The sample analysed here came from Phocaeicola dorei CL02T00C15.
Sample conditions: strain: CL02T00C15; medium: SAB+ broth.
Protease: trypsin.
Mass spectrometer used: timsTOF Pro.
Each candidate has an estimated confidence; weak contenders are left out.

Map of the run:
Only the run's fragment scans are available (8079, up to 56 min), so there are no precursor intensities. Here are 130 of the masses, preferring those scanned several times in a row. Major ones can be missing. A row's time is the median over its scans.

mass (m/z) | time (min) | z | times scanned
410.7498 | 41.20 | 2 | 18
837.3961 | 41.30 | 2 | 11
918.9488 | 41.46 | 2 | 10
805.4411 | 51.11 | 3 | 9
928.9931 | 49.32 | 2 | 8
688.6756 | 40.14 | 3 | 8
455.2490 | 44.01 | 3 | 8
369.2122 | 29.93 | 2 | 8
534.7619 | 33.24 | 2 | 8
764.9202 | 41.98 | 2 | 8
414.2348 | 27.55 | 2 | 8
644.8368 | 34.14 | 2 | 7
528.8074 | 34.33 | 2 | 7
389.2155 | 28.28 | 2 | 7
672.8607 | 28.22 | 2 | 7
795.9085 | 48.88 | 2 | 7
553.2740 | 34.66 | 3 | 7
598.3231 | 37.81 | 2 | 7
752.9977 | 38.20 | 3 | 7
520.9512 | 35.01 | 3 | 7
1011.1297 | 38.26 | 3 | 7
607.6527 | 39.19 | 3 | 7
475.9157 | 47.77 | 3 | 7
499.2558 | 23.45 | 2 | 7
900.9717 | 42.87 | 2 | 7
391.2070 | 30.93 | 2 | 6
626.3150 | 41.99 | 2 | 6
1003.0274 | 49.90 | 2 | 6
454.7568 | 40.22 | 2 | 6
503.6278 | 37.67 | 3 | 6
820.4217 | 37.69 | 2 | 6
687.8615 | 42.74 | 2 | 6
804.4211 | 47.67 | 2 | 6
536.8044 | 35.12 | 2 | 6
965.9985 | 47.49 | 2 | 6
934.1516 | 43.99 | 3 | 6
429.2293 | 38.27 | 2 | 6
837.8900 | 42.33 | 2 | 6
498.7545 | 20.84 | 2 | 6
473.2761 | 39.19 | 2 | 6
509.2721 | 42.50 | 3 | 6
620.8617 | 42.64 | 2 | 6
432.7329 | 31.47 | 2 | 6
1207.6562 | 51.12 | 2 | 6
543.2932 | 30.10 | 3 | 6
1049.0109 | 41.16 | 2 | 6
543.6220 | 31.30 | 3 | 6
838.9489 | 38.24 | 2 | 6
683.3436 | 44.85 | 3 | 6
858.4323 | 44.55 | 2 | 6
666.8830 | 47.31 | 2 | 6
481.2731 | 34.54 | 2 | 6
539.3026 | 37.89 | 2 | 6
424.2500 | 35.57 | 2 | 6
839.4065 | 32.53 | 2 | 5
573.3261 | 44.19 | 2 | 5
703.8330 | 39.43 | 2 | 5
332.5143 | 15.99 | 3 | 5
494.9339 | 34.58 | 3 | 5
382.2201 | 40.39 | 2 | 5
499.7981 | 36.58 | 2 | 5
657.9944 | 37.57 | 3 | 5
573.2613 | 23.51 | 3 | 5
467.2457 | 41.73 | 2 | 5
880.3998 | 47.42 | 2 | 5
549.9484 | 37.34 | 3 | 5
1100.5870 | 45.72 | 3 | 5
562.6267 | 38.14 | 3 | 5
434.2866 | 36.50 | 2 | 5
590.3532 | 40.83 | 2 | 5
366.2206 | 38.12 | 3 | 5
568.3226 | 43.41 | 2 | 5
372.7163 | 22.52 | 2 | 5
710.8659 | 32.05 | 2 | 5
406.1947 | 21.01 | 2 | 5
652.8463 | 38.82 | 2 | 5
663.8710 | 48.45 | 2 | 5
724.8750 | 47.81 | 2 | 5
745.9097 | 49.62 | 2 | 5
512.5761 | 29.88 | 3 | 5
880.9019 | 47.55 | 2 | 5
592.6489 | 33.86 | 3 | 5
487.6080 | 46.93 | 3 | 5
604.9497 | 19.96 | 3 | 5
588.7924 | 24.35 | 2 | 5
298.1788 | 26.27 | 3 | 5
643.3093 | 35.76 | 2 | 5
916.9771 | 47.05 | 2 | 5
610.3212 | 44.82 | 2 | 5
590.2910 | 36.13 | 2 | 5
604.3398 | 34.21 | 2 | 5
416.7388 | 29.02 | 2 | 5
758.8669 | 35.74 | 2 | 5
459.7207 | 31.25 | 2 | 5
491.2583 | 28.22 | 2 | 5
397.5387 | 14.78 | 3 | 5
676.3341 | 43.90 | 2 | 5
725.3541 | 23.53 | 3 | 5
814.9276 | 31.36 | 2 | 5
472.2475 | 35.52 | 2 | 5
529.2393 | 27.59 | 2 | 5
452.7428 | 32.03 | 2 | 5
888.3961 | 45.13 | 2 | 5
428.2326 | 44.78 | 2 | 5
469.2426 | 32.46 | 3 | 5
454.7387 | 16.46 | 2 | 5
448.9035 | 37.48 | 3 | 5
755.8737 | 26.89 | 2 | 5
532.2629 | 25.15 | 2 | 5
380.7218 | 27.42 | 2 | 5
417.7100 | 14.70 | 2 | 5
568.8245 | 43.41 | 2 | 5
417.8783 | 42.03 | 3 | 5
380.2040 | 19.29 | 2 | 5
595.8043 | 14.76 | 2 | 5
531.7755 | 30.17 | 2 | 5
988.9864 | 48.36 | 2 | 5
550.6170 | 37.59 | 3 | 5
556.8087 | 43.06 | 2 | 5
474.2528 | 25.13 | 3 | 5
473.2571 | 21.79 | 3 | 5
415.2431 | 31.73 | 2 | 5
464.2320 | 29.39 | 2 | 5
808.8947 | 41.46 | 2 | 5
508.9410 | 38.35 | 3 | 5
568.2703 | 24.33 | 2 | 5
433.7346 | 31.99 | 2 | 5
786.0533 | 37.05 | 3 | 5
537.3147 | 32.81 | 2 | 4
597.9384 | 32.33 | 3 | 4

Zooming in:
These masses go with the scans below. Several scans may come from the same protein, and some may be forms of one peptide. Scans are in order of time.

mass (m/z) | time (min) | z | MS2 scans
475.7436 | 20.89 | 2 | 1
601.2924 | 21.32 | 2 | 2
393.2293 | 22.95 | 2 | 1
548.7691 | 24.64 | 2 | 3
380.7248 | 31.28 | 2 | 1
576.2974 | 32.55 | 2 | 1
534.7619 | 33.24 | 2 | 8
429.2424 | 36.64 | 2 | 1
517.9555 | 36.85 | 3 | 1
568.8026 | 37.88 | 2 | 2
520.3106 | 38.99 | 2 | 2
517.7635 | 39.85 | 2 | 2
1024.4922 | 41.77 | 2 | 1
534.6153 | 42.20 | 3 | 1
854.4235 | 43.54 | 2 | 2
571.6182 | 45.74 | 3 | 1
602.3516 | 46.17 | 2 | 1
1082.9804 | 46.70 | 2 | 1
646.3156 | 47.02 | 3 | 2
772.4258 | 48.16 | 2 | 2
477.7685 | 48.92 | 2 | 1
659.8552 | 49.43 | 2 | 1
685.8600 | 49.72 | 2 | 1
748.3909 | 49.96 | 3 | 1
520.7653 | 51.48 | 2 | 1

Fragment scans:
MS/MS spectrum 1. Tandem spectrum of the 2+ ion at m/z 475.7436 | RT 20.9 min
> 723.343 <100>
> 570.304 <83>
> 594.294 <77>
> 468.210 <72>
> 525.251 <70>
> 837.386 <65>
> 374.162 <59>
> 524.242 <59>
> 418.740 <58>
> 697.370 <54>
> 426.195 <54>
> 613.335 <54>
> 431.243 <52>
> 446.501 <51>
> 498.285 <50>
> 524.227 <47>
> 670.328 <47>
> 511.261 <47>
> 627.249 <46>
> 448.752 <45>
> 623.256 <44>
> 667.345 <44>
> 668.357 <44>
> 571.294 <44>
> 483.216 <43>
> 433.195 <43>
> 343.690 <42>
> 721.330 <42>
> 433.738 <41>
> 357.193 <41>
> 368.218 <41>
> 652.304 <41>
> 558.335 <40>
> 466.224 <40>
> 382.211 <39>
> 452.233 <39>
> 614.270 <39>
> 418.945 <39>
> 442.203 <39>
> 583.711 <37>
Matched peaks: 723.343 -> y6, 837.386 -> y7, 524.242 -> y4, 652.304 -> y5
Suggested sequence: LNAQYEGR (fairly confident, 90%)

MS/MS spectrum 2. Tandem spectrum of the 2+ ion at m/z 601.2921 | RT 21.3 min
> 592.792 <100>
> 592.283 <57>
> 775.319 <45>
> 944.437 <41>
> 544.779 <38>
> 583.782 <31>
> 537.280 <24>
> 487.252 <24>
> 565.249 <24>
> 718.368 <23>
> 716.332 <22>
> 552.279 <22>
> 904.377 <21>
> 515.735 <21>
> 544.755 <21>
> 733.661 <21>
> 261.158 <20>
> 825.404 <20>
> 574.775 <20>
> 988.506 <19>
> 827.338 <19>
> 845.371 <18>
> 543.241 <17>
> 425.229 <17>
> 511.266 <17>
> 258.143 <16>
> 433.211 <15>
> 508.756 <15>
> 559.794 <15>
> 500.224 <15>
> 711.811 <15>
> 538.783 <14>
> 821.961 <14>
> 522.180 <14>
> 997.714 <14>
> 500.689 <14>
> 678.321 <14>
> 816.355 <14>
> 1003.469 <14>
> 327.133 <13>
Matched peaks: 592.283 -> p-18^2, 944.437 -> y7, 716.332 -> y5, 261.158 -> y2, 845.371 -> y6, 258.143 -> b2
Suggested sequence: EKVEEYYNK (confident, 98%)

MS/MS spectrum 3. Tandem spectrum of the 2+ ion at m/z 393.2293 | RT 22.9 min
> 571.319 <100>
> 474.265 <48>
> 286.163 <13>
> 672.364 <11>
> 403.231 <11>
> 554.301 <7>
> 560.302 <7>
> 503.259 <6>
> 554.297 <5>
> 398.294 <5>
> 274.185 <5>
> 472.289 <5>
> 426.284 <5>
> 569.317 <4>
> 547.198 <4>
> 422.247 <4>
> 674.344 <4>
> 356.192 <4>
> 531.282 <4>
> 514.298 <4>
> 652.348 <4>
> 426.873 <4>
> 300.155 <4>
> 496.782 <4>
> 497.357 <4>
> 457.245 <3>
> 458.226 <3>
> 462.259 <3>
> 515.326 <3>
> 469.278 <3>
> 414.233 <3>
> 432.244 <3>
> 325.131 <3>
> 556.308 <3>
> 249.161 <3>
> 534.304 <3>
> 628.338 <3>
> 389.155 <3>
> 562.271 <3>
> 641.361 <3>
Matched peaks: 571.319 -> y5, 474.265 -> y4, 286.163 -> y5^2, 672.364 -> y6, 403.231 -> y3, 554.297 -> y5-17, 274.185 -> y2, 300.155 -> internal AEV
Suggested sequence: ITPAEVR (confident, 99%)

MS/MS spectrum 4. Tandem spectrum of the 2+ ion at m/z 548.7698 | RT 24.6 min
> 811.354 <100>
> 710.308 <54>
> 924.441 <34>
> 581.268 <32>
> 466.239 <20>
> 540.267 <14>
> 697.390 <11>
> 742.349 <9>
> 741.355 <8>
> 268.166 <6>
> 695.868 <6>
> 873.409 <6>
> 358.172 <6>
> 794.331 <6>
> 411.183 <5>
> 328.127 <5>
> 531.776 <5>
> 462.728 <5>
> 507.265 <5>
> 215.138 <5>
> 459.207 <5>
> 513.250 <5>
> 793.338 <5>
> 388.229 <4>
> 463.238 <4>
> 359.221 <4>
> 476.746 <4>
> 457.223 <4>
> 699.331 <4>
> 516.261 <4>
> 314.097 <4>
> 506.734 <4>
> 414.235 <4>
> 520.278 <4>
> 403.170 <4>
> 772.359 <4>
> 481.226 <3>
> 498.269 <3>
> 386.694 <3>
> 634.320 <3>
Matched peaks: 811.354 -> y6, 710.308 -> y5, 924.441 -> y7, 581.268 -> y4, 466.239 -> y3, 268.166 -> b3-18, 794.331 -> y6-17, 462.728 -> y7^2, 215.138 -> internal TI, 459.207 -> internal ITED, 513.250 -> y8^2, 793.338 -> y6-18, 516.261 -> b5
Suggested sequence: ATITEDYQR (confident, 99%)

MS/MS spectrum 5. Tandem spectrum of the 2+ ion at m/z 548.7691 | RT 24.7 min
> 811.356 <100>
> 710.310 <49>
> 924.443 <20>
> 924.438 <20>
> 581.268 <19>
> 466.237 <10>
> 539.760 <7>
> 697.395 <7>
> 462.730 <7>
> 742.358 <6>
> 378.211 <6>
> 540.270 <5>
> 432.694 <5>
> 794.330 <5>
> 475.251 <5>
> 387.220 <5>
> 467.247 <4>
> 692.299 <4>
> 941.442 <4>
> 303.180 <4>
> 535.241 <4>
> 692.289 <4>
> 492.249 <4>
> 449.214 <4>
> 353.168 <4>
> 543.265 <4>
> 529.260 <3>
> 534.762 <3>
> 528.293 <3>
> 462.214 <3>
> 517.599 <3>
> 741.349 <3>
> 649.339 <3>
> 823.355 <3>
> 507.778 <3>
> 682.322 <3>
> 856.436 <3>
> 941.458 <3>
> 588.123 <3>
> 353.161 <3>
Same precursor as scan 4 and at about the same time. Shared peaks include scan 4's y3, y4, y5, y6, y7 and y7^2.
Matched peaks: 811.356 -> y6, 710.310 -> y5, 924.443 -> y7, 581.268 -> y4, 466.237 -> y3, 539.760 -> p-18^2, 462.730 -> y7^2, 794.330 -> y6-17, 387.220 -> b4, 692.299 -> y5-18, 303.180 -> y2, 449.214 -> y3-17
Suggested sequence: ATITEDYQR (confident, 99%)

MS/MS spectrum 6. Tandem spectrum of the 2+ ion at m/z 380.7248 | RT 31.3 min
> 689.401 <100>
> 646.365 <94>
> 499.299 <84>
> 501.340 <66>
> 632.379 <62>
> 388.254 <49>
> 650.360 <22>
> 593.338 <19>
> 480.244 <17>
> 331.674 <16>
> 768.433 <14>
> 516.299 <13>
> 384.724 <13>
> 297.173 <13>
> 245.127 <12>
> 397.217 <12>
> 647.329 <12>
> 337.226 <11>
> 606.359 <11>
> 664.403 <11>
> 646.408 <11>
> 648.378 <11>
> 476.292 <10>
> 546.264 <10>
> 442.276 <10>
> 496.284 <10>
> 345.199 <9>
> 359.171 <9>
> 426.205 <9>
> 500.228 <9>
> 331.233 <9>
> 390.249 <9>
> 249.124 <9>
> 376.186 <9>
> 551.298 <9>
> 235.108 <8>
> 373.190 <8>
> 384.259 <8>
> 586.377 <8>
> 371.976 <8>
Matched peaks: 689.401 -> y7, 501.340 -> y5, 632.379 -> y6, 388.254 -> y4, 359.171 -> internal GMIG, 331.233 -> y3, 373.190 -> b4
Suggested sequence: AGMIGLAK (confident, 99%)

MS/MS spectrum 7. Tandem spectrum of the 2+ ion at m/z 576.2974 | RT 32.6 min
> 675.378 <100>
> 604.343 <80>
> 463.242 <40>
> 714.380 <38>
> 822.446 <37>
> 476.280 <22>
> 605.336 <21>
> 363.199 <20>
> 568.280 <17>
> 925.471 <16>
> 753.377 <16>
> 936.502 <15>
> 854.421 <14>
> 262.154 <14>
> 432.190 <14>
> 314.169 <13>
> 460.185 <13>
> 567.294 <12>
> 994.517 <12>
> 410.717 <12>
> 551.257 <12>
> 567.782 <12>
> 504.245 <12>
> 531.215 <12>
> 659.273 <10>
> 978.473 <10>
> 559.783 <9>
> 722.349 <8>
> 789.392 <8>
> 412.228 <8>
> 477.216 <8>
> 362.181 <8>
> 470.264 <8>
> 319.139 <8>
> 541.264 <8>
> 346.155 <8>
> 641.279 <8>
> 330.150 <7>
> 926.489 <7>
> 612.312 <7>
Matched peaks: 675.378 -> y6, 604.343 -> y5, 822.446 -> y7, 476.280 -> y4, 363.199 -> y3, 936.502 -> y8, 262.154 -> y2, 460.185 -> b5-17, 567.294 -> p-18^2, 567.782 -> p-17^2, 531.215 -> b6-17, 659.273 -> b7-17, 789.392 -> b8, 477.216 -> b5, 319.139 -> internal GNF
Suggested sequence: SAGNFAQLTSR (confident, 99%)

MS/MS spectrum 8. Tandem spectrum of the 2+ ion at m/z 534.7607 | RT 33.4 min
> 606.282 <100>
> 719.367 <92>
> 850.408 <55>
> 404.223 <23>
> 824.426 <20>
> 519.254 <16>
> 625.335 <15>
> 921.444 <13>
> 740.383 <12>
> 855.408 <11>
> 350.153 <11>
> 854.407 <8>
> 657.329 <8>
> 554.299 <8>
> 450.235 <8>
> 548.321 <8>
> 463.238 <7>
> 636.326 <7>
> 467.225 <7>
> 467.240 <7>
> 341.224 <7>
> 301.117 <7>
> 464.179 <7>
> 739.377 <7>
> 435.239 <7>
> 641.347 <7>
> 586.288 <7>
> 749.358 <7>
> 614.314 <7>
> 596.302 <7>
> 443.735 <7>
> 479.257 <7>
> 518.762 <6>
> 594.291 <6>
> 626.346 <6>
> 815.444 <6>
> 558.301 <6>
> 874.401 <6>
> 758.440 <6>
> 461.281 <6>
Matched peaks: 606.282 -> y5, 719.367 -> y6, 850.408 -> y7, 404.223 -> y3, 519.254 -> y4, 921.444 -> y8, 350.153 -> b3, 463.238 -> b4, 435.239 -> a4
Suggested sequence: FAMISDTQR (confident, 99%)

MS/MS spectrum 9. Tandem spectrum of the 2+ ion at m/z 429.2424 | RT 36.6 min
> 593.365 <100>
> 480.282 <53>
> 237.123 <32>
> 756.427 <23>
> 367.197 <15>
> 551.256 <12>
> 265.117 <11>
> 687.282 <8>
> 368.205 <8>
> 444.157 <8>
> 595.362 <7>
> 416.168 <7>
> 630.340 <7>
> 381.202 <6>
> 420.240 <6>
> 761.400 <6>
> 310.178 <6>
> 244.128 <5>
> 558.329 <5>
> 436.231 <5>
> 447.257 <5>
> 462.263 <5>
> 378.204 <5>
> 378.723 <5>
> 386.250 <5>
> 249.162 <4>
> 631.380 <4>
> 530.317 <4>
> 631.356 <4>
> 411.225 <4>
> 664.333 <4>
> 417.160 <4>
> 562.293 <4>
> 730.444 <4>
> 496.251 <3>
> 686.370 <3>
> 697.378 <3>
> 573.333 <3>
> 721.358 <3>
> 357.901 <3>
Matched peaks: 593.365 -> y5, 480.282 -> y4, 237.123 -> a2, 756.427 -> y6, 367.197 -> y3, 265.117 -> b2, 420.240 -> p-18^2, 310.178 -> y2, 447.257 -> internal YLLG, 378.204 -> b3, 378.723 -> y6^2
Suggested sequence: TYLLGYK (confident, 99%)

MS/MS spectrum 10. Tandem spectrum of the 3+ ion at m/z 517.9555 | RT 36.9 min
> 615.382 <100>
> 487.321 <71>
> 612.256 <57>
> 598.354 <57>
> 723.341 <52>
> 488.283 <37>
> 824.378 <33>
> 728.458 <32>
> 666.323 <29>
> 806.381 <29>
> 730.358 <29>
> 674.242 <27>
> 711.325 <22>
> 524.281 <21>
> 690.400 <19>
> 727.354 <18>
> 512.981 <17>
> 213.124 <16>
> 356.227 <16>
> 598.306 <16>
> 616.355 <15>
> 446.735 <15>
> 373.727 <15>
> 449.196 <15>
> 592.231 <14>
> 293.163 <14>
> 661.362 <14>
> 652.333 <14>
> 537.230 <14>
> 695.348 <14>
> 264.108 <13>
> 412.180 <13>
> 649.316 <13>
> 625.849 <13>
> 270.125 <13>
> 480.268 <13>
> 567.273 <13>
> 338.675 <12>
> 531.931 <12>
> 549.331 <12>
Matched peaks: 615.382 -> y5, 487.321 -> y4, 598.354 -> y5-17, 723.341 -> b8, 824.378 -> b9, 728.458 -> y6, 666.323 -> b7, 806.381 -> b9-18, 690.400 -> y13^2, 356.227 -> y6-17^2, 695.348 -> a8
Suggested sequence: GDLGHSVGTIQIQVK (fairly confident, 90%)

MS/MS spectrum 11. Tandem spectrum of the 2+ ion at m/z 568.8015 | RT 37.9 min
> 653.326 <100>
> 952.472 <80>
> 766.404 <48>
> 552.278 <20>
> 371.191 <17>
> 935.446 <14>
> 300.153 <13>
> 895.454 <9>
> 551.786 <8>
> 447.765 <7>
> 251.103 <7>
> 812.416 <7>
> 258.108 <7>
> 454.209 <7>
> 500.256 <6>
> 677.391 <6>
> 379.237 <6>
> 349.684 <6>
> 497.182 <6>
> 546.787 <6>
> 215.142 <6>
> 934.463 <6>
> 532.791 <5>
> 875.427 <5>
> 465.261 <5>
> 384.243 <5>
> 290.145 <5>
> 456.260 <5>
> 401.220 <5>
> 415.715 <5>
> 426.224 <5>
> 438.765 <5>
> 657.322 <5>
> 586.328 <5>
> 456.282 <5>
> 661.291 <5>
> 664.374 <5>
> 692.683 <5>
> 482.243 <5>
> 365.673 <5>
Matched peaks: 653.326 -> y5, 952.472 -> y8, 766.404 -> y6, 552.278 -> y4, 371.191 -> b4, 935.446 -> y8-17, 300.153 -> internal LGE, 895.454 -> y7, 934.463 -> y8-18, 290.145 -> y2
Suggested sequence: ALGELTVYDR (confident, 99%)

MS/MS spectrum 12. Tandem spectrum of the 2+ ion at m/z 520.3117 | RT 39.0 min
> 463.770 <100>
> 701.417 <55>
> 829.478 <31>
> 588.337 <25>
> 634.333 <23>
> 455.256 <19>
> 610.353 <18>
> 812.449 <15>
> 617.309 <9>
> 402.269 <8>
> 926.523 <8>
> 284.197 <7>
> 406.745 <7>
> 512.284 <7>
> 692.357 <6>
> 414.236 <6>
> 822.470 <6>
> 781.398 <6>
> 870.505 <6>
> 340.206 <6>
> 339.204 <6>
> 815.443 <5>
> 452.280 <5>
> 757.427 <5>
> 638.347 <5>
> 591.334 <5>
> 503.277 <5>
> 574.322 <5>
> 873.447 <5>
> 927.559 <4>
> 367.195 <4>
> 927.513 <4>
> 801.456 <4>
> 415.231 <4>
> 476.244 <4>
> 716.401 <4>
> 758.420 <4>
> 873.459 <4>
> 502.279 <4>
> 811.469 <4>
Matched peaks: 463.770 -> y9^2, 701.417 -> y7, 829.478 -> y8, 588.337 -> y6, 455.256 -> y9-17^2, 610.353 -> a6, 812.449 -> y8-17, 402.269 -> y4, 926.523 -> y9, 822.470 -> b8, 339.204 -> b3, 452.280 -> b4, 638.347 -> b6, 811.469 -> y8-18
Suggested sequence: LPQLGEIAAK (confident, 99%)

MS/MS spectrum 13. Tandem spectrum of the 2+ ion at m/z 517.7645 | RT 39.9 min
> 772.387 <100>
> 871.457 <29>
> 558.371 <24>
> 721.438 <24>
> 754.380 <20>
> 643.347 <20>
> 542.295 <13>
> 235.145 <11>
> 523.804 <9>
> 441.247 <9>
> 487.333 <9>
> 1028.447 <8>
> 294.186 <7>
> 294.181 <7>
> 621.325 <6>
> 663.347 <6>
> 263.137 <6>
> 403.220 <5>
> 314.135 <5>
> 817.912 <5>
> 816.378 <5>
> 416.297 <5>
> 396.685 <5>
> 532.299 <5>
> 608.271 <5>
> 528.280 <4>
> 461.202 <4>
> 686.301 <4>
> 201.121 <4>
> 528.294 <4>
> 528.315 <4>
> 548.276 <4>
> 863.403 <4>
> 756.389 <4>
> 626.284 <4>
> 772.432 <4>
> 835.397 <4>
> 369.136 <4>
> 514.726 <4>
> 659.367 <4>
Matched peaks: 772.387 -> y6, 871.457 -> y7, 754.380 -> y6-18, 643.347 -> y5, 542.295 -> y4, 235.145 -> a2, 441.247 -> y3, 294.181 -> y2, 263.137 -> b2
Suggested sequence: YVETTFFK (confident, 99%)

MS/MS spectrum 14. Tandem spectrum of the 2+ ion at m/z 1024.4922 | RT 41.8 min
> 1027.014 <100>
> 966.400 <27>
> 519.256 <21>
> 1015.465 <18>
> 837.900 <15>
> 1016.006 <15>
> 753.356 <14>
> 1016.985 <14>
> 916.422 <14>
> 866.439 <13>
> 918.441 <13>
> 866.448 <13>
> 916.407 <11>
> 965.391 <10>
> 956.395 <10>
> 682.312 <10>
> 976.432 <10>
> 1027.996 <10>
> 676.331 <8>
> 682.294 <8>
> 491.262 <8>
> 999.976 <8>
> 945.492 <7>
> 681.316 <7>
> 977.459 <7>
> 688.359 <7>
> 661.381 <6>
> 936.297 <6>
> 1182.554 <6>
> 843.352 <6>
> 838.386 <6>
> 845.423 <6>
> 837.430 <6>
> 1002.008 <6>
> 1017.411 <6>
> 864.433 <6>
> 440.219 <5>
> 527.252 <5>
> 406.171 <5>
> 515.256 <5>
Matched peaks: 519.256 -> b4, 753.356 -> b6, 866.439 -> b7, 918.441 -> y9, 682.312 -> b5, 676.331 -> y7, 491.262 -> a4, 1182.554 -> y11, 406.171 -> b3
Suggested sequence: NQYLYALTYNQGNAGTTR (fairly confident, 90%)

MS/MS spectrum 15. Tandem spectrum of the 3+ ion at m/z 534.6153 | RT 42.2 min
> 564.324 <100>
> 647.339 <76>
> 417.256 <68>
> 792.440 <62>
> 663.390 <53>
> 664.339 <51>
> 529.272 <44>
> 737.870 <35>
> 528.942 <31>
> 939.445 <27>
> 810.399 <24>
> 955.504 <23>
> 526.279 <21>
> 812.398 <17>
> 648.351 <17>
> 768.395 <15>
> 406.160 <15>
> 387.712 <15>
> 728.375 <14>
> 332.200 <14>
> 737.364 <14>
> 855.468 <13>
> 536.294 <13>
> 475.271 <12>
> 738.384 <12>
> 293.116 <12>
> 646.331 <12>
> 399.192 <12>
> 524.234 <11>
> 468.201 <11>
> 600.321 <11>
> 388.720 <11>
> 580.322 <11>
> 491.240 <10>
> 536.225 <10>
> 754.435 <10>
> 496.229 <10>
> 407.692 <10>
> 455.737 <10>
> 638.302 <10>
Matched peaks: 564.324 -> y4, 647.339 -> b5, 417.256 -> y3, 792.440 -> y6, 663.390 -> y5, 529.272 -> p-17^3 M+1, 528.942 -> p-17^3, 939.445 -> b7, 810.399 -> b6, 955.504 -> y7, 526.279 -> y8-17^2, 406.160 -> internal FEE, 387.712 -> y6-18^2, 728.375 -> y11-18^2, 332.200 -> y5^2, 737.364 -> y11^2
Suggested sequence: KFEELYEVFNKR (confident, 99%)

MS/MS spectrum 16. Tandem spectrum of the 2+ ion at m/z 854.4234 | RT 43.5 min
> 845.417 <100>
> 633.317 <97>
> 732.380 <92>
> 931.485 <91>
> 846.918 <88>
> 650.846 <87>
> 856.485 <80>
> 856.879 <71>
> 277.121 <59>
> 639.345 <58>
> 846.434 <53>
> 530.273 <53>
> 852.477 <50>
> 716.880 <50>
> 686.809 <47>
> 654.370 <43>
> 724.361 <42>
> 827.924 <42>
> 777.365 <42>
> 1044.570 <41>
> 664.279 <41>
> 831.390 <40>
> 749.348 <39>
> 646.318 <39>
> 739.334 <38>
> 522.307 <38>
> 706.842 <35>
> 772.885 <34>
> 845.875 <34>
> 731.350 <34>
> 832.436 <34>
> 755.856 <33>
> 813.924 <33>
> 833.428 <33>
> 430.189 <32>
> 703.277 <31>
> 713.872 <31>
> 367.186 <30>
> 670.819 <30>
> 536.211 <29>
Matched peaks: 845.417 -> p-18^2, 633.317 -> y6, 732.380 -> y7, 931.485 -> y9, 650.846 -> y12^2, 277.121 -> b2, 777.365 -> b6, 1044.570 -> y10, 664.279 -> b5, 536.211 -> b4
Suggested sequence: FEMQQLAQVSQEAAK (confident, 99%)

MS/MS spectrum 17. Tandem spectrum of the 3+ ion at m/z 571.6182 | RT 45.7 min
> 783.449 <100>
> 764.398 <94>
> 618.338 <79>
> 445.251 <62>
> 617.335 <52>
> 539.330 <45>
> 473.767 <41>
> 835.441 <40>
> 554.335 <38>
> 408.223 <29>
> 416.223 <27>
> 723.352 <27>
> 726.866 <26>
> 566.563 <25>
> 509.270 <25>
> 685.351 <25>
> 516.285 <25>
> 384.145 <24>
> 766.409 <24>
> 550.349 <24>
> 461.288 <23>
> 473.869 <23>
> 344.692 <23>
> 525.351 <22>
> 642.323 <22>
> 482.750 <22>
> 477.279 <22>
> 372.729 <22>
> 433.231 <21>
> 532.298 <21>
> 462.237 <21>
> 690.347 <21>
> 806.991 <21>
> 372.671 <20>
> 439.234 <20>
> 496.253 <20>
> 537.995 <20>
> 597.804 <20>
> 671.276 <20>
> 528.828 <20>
Matched peaks: 764.398 -> y7, 445.251 -> y4, 617.335 -> y6, 835.441 -> y8, 516.285 -> y5, 482.750 -> y9-18^2
Suggested sequence: AIYGDPNFAFTAGNVR (fairly confident, 90%)

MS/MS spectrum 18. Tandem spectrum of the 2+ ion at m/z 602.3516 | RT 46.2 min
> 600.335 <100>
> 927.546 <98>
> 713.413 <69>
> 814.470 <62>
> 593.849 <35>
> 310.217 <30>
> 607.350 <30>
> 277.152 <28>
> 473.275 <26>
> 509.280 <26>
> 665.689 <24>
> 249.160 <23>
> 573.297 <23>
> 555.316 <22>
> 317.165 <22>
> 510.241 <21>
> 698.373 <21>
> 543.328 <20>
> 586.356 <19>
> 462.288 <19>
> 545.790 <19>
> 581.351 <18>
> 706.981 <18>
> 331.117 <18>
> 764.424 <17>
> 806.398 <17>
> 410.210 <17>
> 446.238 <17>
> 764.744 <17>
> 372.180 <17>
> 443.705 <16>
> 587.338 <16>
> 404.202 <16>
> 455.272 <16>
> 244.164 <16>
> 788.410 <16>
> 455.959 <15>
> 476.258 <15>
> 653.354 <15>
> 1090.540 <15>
Matched peaks: 600.335 -> y6, 927.546 -> y9, 713.413 -> y7, 814.470 -> y8, 593.849 -> p-17^2, 277.152 -> b2, 473.275 -> b4-18, 249.160 -> a2, 586.356 -> b5-18, 455.272 -> y9-18^2
Suggested sequence: YILTLPVGAEK (fairly confident, 90%)

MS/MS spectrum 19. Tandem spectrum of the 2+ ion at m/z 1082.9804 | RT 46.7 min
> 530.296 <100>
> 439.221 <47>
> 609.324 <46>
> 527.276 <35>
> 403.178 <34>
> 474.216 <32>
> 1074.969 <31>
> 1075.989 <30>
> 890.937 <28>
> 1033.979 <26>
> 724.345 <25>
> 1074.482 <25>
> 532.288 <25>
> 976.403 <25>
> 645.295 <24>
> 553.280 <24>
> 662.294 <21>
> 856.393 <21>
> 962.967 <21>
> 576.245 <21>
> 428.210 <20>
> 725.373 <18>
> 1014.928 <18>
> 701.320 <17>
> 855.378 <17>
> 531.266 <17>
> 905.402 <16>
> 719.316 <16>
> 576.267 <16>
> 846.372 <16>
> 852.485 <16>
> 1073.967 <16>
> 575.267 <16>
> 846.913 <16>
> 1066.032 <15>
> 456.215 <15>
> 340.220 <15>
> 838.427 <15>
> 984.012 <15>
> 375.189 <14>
Matched peaks: 439.221 -> y3, 609.324 -> y5, 403.178 -> b4, 474.216 -> b5, 724.345 -> y6, 1074.482 -> p-17^2, 662.294 -> b7, 701.320 -> b8-18, 855.378 -> y7, 905.402 -> b9, 719.316 -> b8, 846.372 -> y15^2, 1073.967 -> p-18^2, 575.267 -> b6, 456.215 -> b5-18
Suggested sequence: SSDIATSGWGNAYMDGIEYK (confident, 99%)

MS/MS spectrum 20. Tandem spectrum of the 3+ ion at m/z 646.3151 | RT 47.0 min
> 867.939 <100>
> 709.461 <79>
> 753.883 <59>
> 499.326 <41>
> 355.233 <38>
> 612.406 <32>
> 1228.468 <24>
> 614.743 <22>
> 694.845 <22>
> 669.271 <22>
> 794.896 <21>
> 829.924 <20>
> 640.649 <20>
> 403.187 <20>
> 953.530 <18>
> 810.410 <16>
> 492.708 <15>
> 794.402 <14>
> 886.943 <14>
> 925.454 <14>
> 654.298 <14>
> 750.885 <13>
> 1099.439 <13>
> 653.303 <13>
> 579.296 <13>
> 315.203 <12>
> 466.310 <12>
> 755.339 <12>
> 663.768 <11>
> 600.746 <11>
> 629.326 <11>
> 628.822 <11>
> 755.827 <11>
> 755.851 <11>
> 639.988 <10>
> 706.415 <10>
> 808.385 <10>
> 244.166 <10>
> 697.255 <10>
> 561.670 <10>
Matched peaks: 794.896 -> y15^2 M+1, 829.924 -> y16^2, 794.402 -> y15^2, 886.943 -> y17^2, 750.885 -> y14^2, 579.296 -> y11^2, 629.326 -> y12^2 M+1, 628.822 -> y12^2, 639.988 -> p-18^3
Suggested sequence: YNASIMVDEAHGLGVFGR selected as M+1 (tentative, 55%); YN[+0.9840]ASIMVDEAHGLGVFGR (doubtful, 25%); none of these (doubtful, 20%)
Either deamidation, or the instrument picked a heavier isotope.

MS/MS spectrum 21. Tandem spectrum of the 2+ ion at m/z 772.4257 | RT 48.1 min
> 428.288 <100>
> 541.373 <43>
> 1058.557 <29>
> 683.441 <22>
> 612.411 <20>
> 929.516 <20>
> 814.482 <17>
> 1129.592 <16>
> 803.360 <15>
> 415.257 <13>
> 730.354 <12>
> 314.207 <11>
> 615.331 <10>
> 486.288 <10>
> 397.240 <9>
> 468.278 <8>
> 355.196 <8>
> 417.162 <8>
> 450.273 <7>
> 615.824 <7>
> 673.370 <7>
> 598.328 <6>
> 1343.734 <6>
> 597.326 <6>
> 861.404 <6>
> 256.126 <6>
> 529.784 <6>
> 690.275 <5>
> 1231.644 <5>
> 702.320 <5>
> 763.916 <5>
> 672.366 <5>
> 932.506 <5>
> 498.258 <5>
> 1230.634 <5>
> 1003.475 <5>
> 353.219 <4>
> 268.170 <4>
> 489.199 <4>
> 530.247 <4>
Matched peaks: 428.288 -> y4, 541.373 -> y5, 1058.557 -> y10, 683.441 -> y7, 612.411 -> y6, 929.516 -> y9, 814.482 -> y8, 1129.592 -> y11, 415.257 -> b4, 730.354 -> b7, 314.207 -> b3, 615.331 -> b6, 486.288 -> b5, 397.240 -> b4-18, 468.278 -> b5-18, 417.162 -> internal TAED, 615.824 -> y12^2, 1343.734 -> y13, 597.326 -> b6-18, 861.404 -> b8, 529.784 -> y10^2, 1231.644 -> y12 M+1, 763.916 -> p-17^2, 672.366 -> y13^2, 1230.634 -> y12, 1003.475 -> b10, 353.219 -> internal AALP
Suggested sequence: TVITAEDMAALPALK (confident, 99%)

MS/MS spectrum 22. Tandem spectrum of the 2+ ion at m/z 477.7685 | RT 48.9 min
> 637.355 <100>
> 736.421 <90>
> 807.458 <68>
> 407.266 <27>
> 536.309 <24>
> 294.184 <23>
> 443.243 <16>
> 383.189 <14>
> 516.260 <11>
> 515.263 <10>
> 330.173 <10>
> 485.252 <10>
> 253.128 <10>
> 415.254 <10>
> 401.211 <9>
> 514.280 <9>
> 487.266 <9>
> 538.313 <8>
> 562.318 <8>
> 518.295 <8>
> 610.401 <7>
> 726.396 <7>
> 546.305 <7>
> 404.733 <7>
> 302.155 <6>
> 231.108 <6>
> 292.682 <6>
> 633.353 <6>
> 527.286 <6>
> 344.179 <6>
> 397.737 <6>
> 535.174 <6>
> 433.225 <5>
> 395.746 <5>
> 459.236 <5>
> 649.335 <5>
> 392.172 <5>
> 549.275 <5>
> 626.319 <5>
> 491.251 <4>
Matched peaks: 637.355 -> y5, 736.421 -> y6, 807.458 -> y7, 407.266 -> y3, 536.309 -> y4, 294.184 -> y2, 401.211 -> b4-18, 518.295 -> y4-18, 344.179 -> internal TEL, 491.251 -> internal TELF
Suggested sequence: FAVTELFK (confident, 99%)

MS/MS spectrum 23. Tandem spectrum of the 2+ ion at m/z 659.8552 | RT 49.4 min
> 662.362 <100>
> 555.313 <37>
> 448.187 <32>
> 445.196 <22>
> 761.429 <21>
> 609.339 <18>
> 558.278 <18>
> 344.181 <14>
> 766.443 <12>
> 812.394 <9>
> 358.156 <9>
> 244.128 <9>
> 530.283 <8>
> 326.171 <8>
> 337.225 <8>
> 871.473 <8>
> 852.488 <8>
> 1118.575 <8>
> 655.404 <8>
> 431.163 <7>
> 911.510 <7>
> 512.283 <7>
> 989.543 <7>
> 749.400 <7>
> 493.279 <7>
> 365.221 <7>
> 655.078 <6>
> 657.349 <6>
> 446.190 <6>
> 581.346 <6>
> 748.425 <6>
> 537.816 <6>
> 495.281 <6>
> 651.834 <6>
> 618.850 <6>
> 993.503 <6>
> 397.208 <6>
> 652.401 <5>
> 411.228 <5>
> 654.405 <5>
Matched peaks: 662.362 -> y5, 445.196 -> b4, 761.429 -> y6, 558.278 -> b5, 530.283 -> a5, 1118.575 -> y9, 989.543 -> y8, 657.349 -> b6, 495.281 -> y8^2
Suggested sequence: SIEDLVPNYLR (confident, 99%)

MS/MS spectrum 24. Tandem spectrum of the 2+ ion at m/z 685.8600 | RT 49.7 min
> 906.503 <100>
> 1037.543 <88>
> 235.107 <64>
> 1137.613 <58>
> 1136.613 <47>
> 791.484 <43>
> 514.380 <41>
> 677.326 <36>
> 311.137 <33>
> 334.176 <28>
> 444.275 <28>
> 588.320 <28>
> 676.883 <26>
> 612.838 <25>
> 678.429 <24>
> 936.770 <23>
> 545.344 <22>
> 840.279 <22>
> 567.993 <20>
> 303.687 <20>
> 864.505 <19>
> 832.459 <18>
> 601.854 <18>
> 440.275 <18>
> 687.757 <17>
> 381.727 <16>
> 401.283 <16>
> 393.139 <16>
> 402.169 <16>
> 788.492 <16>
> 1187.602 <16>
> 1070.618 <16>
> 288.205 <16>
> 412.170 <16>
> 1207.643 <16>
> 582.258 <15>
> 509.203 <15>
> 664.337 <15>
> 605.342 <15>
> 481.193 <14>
Matched peaks: 906.503 -> y7, 1037.543 -> y8, 235.107 -> b2, 1137.613 -> y9 M+1, 1136.613 -> y9, 791.484 -> y6, 514.380 -> y4, 334.176 -> b3, 401.283 -> y3, 393.139 -> internal DNY, 288.205 -> y2, 1207.643 -> y10
Suggested sequence: YAVMDNYLLLR (confident, 99%)

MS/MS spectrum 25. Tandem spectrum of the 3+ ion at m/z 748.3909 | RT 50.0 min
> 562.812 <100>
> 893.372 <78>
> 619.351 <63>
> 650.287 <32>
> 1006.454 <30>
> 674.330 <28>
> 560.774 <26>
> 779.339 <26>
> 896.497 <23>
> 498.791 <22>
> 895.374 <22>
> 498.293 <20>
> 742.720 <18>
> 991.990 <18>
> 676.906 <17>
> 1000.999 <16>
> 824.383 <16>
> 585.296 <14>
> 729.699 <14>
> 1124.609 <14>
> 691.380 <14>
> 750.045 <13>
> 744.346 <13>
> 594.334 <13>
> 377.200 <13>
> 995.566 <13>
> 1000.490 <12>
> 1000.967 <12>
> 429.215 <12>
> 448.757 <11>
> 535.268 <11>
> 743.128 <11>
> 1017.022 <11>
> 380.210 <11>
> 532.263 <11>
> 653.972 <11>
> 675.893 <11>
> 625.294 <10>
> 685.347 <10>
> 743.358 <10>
Matched peaks: 562.812 -> b12^2, 893.372 -> y8, 619.351 -> b13^2, 650.287 -> y6, 1006.454 -> y9, 674.330 -> y12^2, 779.339 -> y7, 896.497 -> b10, 498.791 -> b11^2 M+1, 498.293 -> b11^2, 742.720 -> p-17^3, 1124.609 -> b12, 377.200 -> y3, 995.566 -> b11, 448.757 -> b10^2, 535.268 -> y5, 675.893 -> b14^2
Suggested sequence: MAGLKPGGALVEILNEDGTMAR (fairly confident, 90%)

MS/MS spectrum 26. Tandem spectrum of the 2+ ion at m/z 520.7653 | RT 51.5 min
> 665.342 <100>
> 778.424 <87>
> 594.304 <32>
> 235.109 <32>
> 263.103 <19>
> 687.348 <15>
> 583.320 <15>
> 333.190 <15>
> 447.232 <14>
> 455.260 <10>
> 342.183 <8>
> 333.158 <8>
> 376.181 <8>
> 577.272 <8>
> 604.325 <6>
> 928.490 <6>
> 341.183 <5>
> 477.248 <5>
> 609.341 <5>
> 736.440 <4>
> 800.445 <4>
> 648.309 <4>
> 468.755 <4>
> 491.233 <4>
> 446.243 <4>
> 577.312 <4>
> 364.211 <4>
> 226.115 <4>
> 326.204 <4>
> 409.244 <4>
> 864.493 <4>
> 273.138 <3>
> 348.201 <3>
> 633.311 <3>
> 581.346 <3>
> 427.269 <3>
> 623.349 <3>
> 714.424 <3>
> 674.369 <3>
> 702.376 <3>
Matched peaks: 665.342 -> y5, 778.424 -> y6, 594.304 -> b5, 235.109 -> a2, 263.103 -> b2, 333.190 -> y2, 447.232 -> b4, 333.158 -> internal AFN, 376.181 -> b3, 577.272 -> y4-17, 648.309 -> y5-17, 446.243 -> internal LAFN
Suggested sequence: DFLAFNWK (confident, 99%)

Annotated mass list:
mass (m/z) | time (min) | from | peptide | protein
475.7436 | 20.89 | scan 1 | LNAQYEGR | Peptidylprolyl isomerase (A0AA37KBR4)
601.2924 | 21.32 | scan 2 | EKVEEYYNK | Peptidylprolyl isomerase (A0AA37KBR4)
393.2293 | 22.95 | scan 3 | ITPAEVR | Peptidylprolyl isomerase (A0AA37KBR4)
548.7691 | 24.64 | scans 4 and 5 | ATITEDYQR | Peptidylprolyl isomerase (A0AA37KBR4)
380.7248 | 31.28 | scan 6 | AGMIGLAK | fabG
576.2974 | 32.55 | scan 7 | SAGNFAQLTSR | rplB
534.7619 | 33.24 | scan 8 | FAMISDTQR | Metallophosphoesterase (A0AA95KVL4)
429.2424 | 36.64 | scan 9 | TYLLGYK | Lipoprotein (A0A076IYN6)
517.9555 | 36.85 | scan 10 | GDLGHSVGTIQIQVK | Cell surface protein (A0A858XH96)
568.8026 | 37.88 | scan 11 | ALGELTVYDR | D-2-hydroxyacid dehydrogenase (A0AB35CCR5)
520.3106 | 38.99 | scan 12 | LPQLGEIAAK | ribB
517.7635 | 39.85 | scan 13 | YVETTFFK | Lipoprotein (A0A076IYN6)
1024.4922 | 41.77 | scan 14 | NQYLYALTYNQGNAGTTR | DUF4374 domain-containing protein (A0AAX2QYG0)
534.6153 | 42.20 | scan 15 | KFEELYEVFNKR | DUF2723 domain-containing protein (A0A5M5ZVV9)
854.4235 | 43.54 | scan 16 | FEMQQLAQVSQEAAK | Peptidylprolyl isomerase (A0AA37KBR4)
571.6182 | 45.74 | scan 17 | AIYGDPNFAFTAGNVR | Metallophosphoesterase (A0AA95KVL4)
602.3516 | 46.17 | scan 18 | YILTLPVGAEK | Fimbrillin family protein (A0A412ZJ21)
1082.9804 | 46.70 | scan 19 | SSDIATSGWGNAYMDGIEYK | Fimbrillin family protein (A0A412ZJ21)
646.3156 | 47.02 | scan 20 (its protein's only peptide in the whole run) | YNASIMVDEAHGLGVFGR selected as M+1 (uncertain) | Aminotransferase class I/II-fold pyridoxal phosphate-dependent enzyme (A0AA95HLE8), if the peptide is right (rests on one peptide)
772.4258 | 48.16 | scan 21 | TVITAEDMAALPALK | D-2-hydroxyacid dehydrogenase (A0AB35CCR5)
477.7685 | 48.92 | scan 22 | FAVTELFK | rplQ
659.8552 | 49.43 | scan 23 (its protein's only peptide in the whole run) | SIEDLVPNYLR | Xanthan lyase (A0A1Y3ZQY4) (rests on one peptide)
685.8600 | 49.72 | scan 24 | YAVMDNYLLLR | DUF2156 domain-containing protein (A0AA95HT31)
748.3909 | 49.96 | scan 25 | MAGLKPGGALVEILNEDGTMAR | ribB
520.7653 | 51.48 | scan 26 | DFLAFNWK | Lipoprotein (A0A076IYN6)

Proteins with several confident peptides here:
- Scans 1, 2, 3, 4, 5 and 16: 5 peptides of Peptidylprolyl isomerase (CE91St7_05390, A0AA37KBR4). These scans cover residues 51-58, 113-121, 153-159, 349-363 and 402-410 of its 456 residues.
- Scans 8 and 17: 2 peptides of Metallophosphoesterase (QNN11_11210, A0AA95KVL4). These scans cover residues 56-64 and 133-148 of its 268 residues.
- Scans 9, 13 and 26: 3 peptides of Lipoprotein (DWW04_22265, A0A076IYN6). These scans cover residues 98-105, 118-124 and 144-151 of its 278 residues.
- Scans 11 and 21: 2 peptides of D-2-hydroxyacid dehydrogenase (KSU80_19600, A0AB35CCR5). These scans cover residues 23-32 and 53-67 of its 318 residues.
- Scans 12 and 25: 2 peptides of 3,4-dihydroxy-2-butanone 4-phosphate synthase (ribB, A0A5C6LG96). These scans cover residues 153-184 of its 204 residues.
- Scans 18 and 19: 2 peptides of Fimbrillin family protein (DWW04_03820, A0A412ZJ21). These scans cover residues 68-87 and 294-304 of its 329 residues.